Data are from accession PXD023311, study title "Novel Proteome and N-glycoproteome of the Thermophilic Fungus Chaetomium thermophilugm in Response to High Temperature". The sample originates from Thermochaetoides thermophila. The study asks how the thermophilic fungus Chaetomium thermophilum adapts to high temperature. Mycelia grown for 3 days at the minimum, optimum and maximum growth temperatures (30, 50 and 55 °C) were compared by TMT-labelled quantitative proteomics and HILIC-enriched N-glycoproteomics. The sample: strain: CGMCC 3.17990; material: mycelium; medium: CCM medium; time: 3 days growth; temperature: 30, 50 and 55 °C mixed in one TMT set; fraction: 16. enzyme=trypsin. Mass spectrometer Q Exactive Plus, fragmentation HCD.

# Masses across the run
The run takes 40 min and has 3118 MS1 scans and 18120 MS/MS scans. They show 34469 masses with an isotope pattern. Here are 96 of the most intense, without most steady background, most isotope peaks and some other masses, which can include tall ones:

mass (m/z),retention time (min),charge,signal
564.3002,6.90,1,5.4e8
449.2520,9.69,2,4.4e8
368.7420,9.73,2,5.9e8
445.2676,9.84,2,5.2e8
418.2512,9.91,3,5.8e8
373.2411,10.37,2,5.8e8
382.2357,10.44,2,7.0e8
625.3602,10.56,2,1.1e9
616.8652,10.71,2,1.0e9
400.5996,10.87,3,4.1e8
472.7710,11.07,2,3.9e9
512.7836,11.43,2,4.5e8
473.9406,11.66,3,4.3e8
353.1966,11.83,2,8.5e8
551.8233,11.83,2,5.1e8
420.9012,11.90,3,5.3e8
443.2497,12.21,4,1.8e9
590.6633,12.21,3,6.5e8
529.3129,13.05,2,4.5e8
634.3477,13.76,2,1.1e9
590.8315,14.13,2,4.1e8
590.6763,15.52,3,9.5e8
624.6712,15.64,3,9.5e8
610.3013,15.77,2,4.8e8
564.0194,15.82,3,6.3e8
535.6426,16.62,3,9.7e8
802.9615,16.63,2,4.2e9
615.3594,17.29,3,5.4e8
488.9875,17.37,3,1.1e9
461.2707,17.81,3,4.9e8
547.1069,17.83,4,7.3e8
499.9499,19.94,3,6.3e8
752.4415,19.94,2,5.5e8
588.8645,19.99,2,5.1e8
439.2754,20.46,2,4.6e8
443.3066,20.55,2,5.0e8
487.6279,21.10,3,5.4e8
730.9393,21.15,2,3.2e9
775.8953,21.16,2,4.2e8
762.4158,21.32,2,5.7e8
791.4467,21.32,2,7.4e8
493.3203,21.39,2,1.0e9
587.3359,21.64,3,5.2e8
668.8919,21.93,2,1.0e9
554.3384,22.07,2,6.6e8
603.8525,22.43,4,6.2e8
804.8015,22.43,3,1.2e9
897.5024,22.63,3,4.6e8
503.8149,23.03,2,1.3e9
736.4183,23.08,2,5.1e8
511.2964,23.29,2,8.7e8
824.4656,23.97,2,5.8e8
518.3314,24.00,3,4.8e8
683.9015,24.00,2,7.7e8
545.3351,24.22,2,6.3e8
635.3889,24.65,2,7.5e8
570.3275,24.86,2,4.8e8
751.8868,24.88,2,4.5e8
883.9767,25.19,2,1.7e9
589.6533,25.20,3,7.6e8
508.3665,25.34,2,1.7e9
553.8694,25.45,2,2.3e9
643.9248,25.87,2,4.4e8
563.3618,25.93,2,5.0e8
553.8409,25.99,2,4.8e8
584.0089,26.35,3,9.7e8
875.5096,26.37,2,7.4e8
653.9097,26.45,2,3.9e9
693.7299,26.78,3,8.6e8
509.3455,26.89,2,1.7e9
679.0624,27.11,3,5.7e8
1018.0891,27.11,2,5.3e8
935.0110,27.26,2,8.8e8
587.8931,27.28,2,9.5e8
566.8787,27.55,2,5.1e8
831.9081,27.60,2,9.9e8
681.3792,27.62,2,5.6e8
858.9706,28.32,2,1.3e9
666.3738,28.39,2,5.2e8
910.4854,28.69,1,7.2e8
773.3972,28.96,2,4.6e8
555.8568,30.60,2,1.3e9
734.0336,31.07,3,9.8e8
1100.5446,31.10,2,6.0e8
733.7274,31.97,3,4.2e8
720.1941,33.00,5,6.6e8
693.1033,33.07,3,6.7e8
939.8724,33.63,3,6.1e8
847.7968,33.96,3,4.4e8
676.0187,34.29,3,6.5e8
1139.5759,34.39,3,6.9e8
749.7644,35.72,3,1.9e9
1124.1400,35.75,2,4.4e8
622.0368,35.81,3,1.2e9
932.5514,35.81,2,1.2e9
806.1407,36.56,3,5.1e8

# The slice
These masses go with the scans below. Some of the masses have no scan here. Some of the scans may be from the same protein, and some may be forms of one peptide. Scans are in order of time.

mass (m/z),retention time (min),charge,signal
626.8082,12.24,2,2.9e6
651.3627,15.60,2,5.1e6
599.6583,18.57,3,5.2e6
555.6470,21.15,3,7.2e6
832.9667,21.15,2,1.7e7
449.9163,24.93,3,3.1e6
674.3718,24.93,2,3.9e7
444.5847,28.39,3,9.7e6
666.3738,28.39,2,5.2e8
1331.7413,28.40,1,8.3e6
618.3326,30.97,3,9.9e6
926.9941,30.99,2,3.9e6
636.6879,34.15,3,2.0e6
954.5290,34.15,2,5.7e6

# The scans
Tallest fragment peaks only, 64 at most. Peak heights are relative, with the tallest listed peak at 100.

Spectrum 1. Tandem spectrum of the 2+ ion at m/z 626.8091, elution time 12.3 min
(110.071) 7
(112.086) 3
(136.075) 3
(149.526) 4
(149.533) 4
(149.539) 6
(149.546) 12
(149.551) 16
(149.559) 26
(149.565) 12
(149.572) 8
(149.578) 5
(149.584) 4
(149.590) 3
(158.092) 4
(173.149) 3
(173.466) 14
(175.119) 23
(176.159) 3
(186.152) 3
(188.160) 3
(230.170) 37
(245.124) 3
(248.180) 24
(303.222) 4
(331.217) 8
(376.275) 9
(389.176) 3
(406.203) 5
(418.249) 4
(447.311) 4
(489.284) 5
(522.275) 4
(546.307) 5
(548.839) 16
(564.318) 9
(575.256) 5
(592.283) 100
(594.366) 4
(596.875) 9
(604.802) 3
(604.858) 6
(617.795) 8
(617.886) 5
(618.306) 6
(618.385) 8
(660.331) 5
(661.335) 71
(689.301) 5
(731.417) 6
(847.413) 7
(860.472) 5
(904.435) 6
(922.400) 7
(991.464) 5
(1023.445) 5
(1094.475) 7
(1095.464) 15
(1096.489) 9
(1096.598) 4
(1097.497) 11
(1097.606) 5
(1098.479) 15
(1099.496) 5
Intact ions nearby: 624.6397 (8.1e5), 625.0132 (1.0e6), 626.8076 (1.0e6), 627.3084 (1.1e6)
Interpretation: [TMT6plex]-TSAGN[Deamidated]WGSSR
Estimated probability: 0.99
Peak identities:
175.119	y1
406.203	y4
592.283	y5
922.400	y9
331.217	b1
418.249	b2
489.284	b3
546.307	b4
661.335	b5
847.413	b6
904.435	b7
991.464	b8
158.092	y1-NH3
245.124	y2-NH3
389.176	y4-NH3
575.256	y5-NH3
689.301	y6-H2O
303.222	a1
112.086	R-NH3 immonium
230.170	intact tag

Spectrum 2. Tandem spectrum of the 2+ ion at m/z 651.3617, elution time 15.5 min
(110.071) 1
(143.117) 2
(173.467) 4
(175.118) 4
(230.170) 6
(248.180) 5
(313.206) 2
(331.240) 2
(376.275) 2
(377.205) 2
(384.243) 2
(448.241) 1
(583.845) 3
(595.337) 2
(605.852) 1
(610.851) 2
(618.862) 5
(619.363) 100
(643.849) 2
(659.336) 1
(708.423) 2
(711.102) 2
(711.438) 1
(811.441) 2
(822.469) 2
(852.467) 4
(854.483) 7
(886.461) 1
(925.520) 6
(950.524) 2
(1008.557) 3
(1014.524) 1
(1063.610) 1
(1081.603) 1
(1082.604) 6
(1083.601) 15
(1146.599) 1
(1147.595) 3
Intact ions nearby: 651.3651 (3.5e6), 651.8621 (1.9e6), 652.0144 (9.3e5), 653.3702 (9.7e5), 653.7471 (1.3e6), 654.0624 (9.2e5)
Interpretation: [TMT6plex]-M[Oxidation]APNLNQIR
Estimated probability: 0.90
Peak identities:
175.118	y1
854.483	y7
925.520	y8
377.205	b1
448.241	b2
659.336	b4
886.461	b6
1014.524	b7
384.243	b2-CH4SO
595.337	b4-CH4SO
708.423	b5-CH4SO
822.469	b6-CH4SO
950.524	b7-CH4SO
1063.610	b8-CH4SO
619.363	prec-CH4SO^2+
230.170	intact tag

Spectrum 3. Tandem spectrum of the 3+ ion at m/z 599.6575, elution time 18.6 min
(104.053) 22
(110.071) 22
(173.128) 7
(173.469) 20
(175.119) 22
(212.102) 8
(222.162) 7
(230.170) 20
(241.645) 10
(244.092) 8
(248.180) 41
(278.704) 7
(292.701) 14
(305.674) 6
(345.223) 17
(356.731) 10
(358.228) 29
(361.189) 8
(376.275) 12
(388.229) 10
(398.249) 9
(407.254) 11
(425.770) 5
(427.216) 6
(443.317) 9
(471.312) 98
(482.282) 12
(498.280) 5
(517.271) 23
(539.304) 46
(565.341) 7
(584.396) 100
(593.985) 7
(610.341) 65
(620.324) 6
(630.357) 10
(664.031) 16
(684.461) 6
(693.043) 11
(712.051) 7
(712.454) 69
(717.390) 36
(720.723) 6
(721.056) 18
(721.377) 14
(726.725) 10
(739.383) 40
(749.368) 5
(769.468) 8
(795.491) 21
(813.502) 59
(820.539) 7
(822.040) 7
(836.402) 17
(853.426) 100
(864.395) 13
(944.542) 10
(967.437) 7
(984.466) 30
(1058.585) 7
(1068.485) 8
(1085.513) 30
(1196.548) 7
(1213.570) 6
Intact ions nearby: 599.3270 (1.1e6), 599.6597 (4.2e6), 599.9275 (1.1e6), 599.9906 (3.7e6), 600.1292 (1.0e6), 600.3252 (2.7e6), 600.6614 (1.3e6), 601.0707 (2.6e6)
Interpretation: [TMT6plex]-QIIQTMNEAGHGIR
Estimated probability: 0.99
Peak identities:
175.119	y1
345.223	y3
482.282	y4
241.645	y4^2+
539.304	y5
610.341	y6
305.674	y6^2+
739.383	y7
853.426	y8
427.216	y8^2+
984.466	y9
1085.513	y10
1213.570	y11
358.228	b1
471.312	b2
584.396	b3
712.454	b4
813.502	b5
944.542	b6
1058.585	b7
721.377	y7-H2O
361.189	y7-H2O^2+
836.402	y8-NH3
967.437	y9-NH3
1068.485	y10-NH3
1196.548	y11-NH3
795.491	b5-H2O
443.317	a2
684.461	a4
593.985	prec-NH3^3+
244.092	internal NE
104.053	M immonium
110.071	H immonium
230.170	intact tag

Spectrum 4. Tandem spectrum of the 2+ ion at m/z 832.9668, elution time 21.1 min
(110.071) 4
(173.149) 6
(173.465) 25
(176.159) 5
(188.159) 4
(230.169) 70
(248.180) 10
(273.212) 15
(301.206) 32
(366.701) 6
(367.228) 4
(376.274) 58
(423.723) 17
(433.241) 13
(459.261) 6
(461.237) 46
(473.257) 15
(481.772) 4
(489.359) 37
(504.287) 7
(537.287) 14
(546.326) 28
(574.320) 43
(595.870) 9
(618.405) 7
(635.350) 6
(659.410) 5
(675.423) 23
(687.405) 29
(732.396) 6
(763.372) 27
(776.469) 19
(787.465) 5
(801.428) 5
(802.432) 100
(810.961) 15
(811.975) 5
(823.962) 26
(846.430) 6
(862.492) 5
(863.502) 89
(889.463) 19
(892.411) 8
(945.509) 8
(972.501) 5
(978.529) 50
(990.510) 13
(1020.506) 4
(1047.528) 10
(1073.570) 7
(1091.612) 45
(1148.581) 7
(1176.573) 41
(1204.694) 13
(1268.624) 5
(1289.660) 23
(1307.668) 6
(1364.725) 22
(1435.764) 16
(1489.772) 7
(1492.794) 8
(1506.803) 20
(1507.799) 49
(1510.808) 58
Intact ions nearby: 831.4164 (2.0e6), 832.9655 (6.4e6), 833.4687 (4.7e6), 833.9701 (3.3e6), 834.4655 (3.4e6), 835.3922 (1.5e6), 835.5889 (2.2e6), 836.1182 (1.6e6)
Interpretation: [TMT6plex]-AC[Carbamidomethyl]IIDSTGEIK[TMT6plex]
Estimated probability: 0.99
Peak identities:
376.274	y1
489.359	y2
618.405	y3
675.423	y4
776.469	y5
863.502	y6
978.529	y7
1091.612	y8
1204.694	y9
1364.725	y10
301.206	b1
461.237	b2
574.320	b3
687.405	b4
802.432	b5
889.463	b6
990.510	b7
1047.528	b8
1176.573	b9
1289.660	b10
972.501	b7-H2O
273.212	a1
433.241	a2
546.326	a3
659.410	a4
1148.581	a9
823.962	prec-H2O^2+
230.169	intact tag

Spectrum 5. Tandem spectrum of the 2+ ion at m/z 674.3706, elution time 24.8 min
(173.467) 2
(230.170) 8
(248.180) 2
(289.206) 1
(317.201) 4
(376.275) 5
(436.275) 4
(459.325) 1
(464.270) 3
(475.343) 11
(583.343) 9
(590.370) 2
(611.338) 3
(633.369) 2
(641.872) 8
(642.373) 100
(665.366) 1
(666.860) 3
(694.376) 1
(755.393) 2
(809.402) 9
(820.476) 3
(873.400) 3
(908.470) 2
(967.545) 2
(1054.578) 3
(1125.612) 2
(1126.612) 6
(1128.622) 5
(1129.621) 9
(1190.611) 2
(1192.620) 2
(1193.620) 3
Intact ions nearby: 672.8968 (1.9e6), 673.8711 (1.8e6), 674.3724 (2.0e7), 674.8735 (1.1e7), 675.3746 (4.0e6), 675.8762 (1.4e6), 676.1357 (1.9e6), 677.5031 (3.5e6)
Interpretation: [TMT6plex]-SFFM[Oxidation]DVK[TMT6plex]
Estimated probability: 0.99
Peak identities:
376.275	y1
475.343	y2
590.370	y3
317.201	b1
464.270	b2
611.338	b3
873.400	b5
820.476	y5-CH4SO
967.545	y6-CH4SO
694.376	b4-CH4SO
809.402	b5-CH4SO
908.470	b6-CH4SO
289.206	a1
436.275	a2
583.343	a3
642.373	prec-CH4SO^2+
665.366	prec-H2O^2+
230.170	intact tag

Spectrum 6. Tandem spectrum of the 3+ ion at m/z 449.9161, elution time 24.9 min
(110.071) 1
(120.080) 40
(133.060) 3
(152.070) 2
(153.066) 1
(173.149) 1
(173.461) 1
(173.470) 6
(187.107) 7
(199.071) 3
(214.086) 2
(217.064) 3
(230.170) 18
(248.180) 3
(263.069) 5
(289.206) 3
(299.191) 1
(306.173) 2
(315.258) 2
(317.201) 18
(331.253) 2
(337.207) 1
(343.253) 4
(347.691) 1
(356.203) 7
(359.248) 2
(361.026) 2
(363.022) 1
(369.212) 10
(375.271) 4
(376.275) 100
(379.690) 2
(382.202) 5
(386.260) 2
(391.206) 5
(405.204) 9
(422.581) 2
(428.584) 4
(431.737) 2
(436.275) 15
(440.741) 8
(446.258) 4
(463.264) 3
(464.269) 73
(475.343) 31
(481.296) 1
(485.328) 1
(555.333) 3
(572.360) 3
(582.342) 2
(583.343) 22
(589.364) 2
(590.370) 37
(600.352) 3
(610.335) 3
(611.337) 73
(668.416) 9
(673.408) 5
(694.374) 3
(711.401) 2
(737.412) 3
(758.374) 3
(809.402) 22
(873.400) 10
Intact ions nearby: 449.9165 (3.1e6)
The same neutral mass as scan 5, in a different charge state and at about the same time. Shared peaks include scan 5's b1, b2, b3, b5, y1, y2 and y3.
Interpretation: [TMT6plex]-SFFM[Oxidation]DVK[TMT6plex]
Estimated probability: 0.99
Peak identities:
376.275	y1
475.343	y2
590.370	y3
317.201	b1
464.269	b2
611.337	b3
758.374	b4
873.400	b5
359.248	y1-NH3
572.360	y3-H2O
673.408	y4-CH4SO
446.258	b2-H2O
694.374	b4-CH4SO
809.402	b5-CH4SO
289.206	a1
436.275	a2
583.343	a3
428.584	prec-CH4SO^3+
263.069	internal M[Oxidation]D
120.080	F immonium
230.170	intact tag

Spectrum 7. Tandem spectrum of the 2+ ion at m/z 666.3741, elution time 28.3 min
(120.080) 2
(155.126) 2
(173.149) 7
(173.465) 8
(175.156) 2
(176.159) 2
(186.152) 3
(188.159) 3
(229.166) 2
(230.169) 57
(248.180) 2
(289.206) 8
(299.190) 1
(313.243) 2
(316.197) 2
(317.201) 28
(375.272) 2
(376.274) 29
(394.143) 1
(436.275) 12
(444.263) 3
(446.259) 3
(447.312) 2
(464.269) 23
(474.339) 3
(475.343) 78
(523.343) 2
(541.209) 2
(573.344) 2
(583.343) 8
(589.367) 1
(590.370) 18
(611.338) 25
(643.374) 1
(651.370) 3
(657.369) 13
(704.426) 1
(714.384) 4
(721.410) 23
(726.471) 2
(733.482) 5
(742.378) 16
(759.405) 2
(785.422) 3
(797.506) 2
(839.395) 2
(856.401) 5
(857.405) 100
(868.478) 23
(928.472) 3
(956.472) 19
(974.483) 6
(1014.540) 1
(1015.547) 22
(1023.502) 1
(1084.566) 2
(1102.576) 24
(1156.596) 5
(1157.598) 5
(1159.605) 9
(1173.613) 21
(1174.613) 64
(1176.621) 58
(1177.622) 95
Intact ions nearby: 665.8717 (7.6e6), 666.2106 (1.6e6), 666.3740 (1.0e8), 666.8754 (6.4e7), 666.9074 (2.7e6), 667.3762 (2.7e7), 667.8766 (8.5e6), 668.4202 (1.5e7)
Against scan 6, the neutral mass is about 15.99 Da lighter. The peaks in common include scan 6's b1, b2, b3, y1, y2 and y3. Moved by the same mass: scan 6's b4 to 742.378, b5 to 857.405.
Interpretation: [TMT6plex]-SFFMDVK[TMT6plex]
Estimated probability: 0.99
Peak identities:
376.274	y1
475.343	y2
590.370	y3
721.410	y4
868.478	y5
1015.547	y6
317.201	b1
464.269	b2
611.338	b3
742.378	b4
857.405	b5
956.472	b6
573.344	y3-NH3
446.259	b2-H2O
839.395	b5-H2O
289.206	a1
436.275	a2
583.343	a3
714.384	a4
928.472	a6
657.369	prec-H2O^2+
394.143	internal FMD
541.209	internal FFMD
120.080	F immonium
230.169	intact tag

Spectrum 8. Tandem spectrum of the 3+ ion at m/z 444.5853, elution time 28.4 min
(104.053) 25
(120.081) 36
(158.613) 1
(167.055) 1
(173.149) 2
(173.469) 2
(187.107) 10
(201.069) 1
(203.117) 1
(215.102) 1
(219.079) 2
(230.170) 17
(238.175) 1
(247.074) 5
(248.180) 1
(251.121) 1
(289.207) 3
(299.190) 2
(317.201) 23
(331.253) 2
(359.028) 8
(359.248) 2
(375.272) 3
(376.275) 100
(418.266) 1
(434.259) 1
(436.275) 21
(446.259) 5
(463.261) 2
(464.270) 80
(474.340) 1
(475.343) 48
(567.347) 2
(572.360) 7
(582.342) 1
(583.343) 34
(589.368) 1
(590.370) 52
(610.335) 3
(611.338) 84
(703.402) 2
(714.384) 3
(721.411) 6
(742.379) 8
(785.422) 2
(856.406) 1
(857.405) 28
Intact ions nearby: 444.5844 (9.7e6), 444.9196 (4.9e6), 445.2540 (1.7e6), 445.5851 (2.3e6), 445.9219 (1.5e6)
Same neutral mass as scan 7, in a different charge state and at about the same time. The peaks in common include that scan's b2, b3, b4, b5, y1, y2, y3 and y4.
Interpretation: [TMT6plex]-SFFMDVK[TMT6plex]
Estimated probability: 0.99
Peak identities:
376.275	y1
475.343	y2
238.175	y2^2+
590.370	y3
721.411	y4
317.201	b1
464.270	b2
611.338	b3
742.379	b4
857.405	b5
359.248	y1-NH3
572.360	y3-H2O
703.402	y4-H2O
446.259	b2-H2O
289.207	a1
436.275	a2
583.343	a3
714.384	a4
187.107	internal DV-CO
215.102	internal DV
219.079	internal MD-CO
247.074	internal MD
104.053	M immonium
120.081	F immonium
230.170	intact tag

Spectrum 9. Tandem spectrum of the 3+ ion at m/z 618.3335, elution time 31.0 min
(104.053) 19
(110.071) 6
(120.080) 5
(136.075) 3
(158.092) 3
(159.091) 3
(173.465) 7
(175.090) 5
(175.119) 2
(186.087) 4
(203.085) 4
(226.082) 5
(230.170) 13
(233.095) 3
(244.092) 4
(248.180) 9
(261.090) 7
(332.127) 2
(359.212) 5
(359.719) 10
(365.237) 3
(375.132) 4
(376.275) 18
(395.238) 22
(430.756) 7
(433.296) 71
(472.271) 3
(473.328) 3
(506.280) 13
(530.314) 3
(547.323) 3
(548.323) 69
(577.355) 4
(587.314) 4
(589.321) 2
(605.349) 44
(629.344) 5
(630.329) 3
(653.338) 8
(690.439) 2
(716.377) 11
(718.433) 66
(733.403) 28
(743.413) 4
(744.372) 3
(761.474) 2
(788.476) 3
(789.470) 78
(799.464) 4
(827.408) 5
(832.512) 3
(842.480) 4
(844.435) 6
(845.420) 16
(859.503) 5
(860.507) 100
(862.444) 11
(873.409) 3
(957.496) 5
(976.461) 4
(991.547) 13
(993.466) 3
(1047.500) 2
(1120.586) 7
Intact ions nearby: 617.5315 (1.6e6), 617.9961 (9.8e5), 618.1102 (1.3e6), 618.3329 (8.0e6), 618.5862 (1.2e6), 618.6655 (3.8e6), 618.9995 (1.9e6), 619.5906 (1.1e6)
Interpretation: [TMT6plex]-EFVLAAMENADGK[TMT6plex]
Estimated probability: 0.99
Peak identities:
376.275	y1
433.296	y2
548.323	y3
733.403	y5
862.444	y6
359.212	b1
506.280	b2
605.349	b3
718.433	b4
789.470	b5
860.507	b6
991.547	b7
1120.586	b8
530.314	y3-H2O
716.377	y5-NH3
844.435	y6-H2O
845.420	y6-NH3
976.461	y7-NH3
1047.500	y8-NH3
577.355	a3
690.439	a4
761.474	a5
832.512	a6
158.092	internal NA-CO
175.090	internal AM-CO
186.087	internal NA
203.085	internal AM
226.082	internal EN-H2O
233.095	internal ME-CO
244.092	internal EN
261.090	internal ME
332.127	internal AME
375.132	internal MEN
104.053	M immonium
120.080	F immonium
230.170	intact tag

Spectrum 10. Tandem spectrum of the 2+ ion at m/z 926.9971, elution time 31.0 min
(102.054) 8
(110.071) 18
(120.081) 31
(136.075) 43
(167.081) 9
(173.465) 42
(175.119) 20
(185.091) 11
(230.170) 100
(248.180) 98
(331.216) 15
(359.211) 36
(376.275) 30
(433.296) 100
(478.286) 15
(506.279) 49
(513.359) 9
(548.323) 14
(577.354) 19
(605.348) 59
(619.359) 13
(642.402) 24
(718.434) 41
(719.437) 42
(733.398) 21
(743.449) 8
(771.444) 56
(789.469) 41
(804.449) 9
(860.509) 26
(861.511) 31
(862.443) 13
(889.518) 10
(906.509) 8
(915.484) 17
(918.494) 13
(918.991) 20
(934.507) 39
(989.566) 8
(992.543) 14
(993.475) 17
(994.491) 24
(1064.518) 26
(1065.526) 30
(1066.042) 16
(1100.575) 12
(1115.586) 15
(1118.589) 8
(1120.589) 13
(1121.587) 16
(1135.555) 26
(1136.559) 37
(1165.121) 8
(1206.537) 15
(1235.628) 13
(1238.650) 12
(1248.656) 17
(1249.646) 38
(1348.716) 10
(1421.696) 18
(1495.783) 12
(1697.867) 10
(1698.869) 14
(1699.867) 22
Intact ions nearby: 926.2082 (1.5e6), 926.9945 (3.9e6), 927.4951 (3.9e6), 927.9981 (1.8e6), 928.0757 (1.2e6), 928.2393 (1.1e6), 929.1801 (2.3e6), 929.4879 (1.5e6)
Same neutral mass as scan 9, in a different charge state and at about the same time. Recurring here: that scan's b5, b6, b8, y1, y2, y3, y5 and y6.
Interpretation: [TMT6plex]-EFVLAAMENADGK[TMT6plex]
Estimated probability: 0.99
Peak identities:
376.275	y1
433.296	y2
548.323	y3
619.359	y4
733.398	y5
862.443	y6
1064.518	y8
1135.555	y9
359.211	b1
506.279	b2
605.348	b3
718.434	b4
789.469	b5
860.509	b6
1120.589	b8
331.216	a1
478.286	a2
577.354	a3
102.054	E immonium
120.081	F immonium
230.170	intact tag
1065.526	y8 13C
1121.587	b8 13C

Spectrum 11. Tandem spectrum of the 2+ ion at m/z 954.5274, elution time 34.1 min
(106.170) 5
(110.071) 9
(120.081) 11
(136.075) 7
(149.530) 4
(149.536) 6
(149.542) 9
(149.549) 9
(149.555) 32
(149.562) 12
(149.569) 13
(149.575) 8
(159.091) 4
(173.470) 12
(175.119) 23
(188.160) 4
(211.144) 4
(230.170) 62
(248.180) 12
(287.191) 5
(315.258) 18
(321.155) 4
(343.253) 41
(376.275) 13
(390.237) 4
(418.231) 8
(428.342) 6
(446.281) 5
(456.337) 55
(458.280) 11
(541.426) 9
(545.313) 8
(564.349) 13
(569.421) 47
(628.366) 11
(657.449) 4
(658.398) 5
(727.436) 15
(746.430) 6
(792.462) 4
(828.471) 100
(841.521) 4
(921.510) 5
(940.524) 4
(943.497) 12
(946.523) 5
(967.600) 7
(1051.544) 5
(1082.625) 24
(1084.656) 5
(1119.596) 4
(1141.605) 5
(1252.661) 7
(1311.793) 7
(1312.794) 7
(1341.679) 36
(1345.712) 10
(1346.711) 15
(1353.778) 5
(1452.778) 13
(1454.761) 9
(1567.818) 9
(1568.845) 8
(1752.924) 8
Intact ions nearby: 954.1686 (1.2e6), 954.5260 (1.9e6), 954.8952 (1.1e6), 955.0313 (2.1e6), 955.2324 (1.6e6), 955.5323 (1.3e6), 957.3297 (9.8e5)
Interpretation: [TMT6plex]-IDSISIEELDLLYR
Estimated probability: 0.99
Peak identities:
175.119	y1
564.349	y4
792.462	y6
921.510	y7
343.253	b1
458.280	b2
545.313	b3
658.398	b4
321.155	y2-NH3
1346.711	y11-NH3
315.258	a1
136.075	Y immonium
230.170	intact tag
Likely also present: [TMT6plex]-GMPIVLDADALLIVQNK[TMT6plex]PELVR, charge 3, m/z 954.90; its peaks: b2 418.231, b4 628.366, b5 727.436, b9 1141.605, y9 1311.793

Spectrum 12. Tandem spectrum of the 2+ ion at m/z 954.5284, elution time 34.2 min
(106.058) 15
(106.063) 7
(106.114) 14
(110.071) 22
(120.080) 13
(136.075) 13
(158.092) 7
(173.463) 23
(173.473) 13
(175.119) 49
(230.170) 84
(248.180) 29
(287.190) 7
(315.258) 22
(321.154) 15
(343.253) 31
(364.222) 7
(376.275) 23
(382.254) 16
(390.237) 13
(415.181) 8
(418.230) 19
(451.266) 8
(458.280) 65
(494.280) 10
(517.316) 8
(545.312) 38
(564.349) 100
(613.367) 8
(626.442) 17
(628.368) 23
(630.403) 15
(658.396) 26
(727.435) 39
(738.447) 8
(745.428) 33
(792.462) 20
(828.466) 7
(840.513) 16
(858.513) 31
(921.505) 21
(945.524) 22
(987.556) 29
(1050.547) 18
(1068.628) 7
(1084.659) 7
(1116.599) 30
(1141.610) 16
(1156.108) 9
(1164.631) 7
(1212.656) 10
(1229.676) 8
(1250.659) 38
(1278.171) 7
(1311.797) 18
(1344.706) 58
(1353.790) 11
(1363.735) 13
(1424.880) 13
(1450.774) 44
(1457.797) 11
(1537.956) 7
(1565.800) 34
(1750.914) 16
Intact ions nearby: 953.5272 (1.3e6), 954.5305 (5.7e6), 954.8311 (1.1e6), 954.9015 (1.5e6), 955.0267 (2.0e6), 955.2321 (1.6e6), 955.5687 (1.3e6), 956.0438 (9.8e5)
Same precursor as scan 11 and at about the same time. Shared peaks include scan 11's b1, b2, b3, b4, y1, y4, y6 and y7.
Interpretation: [TMT6plex]-IDSISIEELDLLYR
Estimated probability: 0.99
Peak identities:
175.119	y1
451.266	y3
564.349	y4
792.462	y6
921.505	y7
1050.547	y8
1250.659	y10
1363.735	y11
1450.774	y12
1565.800	y13
343.253	b1
458.280	b2
545.312	b3
658.396	b4
745.428	b5
858.513	b6
987.556	b7
1116.599	b8
1229.676	b9
1344.706	b10
1457.797	b11
158.092	y1-NH3
321.154	y2-NH3
315.258	a1
517.316	a3
630.403	a4
945.524	prec-H2O^2+
390.237	internal LLY
136.075	Y immonium
230.170	intact tag
Likely also present: [TMT6plex]-GMPIVLDADALLIVQNK[TMT6plex]PELVR, charge 3, m/z 954.90; its peaks: b2 418.230, y5 613.367, b4 628.368, b5 727.435, y7 1084.659, b9 1141.610, y9 1311.797, y10 1424.880, y11 1537.956

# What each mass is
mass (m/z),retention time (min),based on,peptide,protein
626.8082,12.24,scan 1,[TMT6plex]-TSAGN[Deamidated]WGSSR,DUF2433 domain-containing protein (G0S8V0)
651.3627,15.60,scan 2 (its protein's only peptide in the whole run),[TMT6plex]-M[Oxidation]APNLNQIR,FAD-binding PCMH-type domain-containing protein (G0SH80) (rests on one peptide)
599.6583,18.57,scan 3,[TMT6plex]-QIIQTMNEAGHGIR,Uncharacterized protein (G0S023)
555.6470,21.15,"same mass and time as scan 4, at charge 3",[TMT6plex]-AC[Carbamidomethyl]IIDSTGEIK[TMT6plex],Uncharacterized protein (G0S023)
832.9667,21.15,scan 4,[TMT6plex]-AC[Carbamidomethyl]IIDSTGEIK[TMT6plex],Uncharacterized protein (G0S023)
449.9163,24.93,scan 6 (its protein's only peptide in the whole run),[TMT6plex]-SFFM[Oxidation]DVK[TMT6plex],Ribosomal protein s27-like protein (G0S1S4) (rests on one peptide)
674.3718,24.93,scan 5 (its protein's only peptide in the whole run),[TMT6plex]-SFFM[Oxidation]DVK[TMT6plex],Ribosomal protein s27-like protein (G0S1S4) (rests on one peptide)
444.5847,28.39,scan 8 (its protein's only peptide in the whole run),[TMT6plex]-SFFMDVK[TMT6plex],Ribosomal protein s27-like protein (G0S1S4) (rests on one peptide)
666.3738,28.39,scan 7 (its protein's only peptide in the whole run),[TMT6plex]-SFFMDVK[TMT6plex],Ribosomal protein s27-like protein (G0S1S4) (rests on one peptide)
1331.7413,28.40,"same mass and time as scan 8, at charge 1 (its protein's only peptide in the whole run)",[TMT6plex]-SFFMDVK[TMT6plex],Ribosomal protein s27-like protein (G0S1S4) (rests on one peptide)
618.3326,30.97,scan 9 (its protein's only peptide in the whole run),[TMT6plex]-EFVLAAMENADGK[TMT6plex],Uncharacterized protein (G0S659) (rests on one peptide)
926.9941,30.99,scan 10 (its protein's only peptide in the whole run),[TMT6plex]-EFVLAAMENADGK[TMT6plex],Uncharacterized protein (G0S659) (rests on one peptide)
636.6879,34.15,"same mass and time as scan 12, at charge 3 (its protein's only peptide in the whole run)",[TMT6plex]-IDSISIEELDLLYR,Putative GTP-binding protein (G0S5A5) (rests on one peptide)
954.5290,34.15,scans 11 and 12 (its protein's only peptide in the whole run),[TMT6plex]-IDSISIEELDLLYR,Putative GTP-binding protein (G0S5A5) (rests on one peptide)

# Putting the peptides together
- Scans 3 and 4: 2 peptides of Uncharacterized protein (CTHT_0008470, G0S023, Chaetomium thermophilum). These scans cover residues 37-47 and 478-491 of its 609 residues.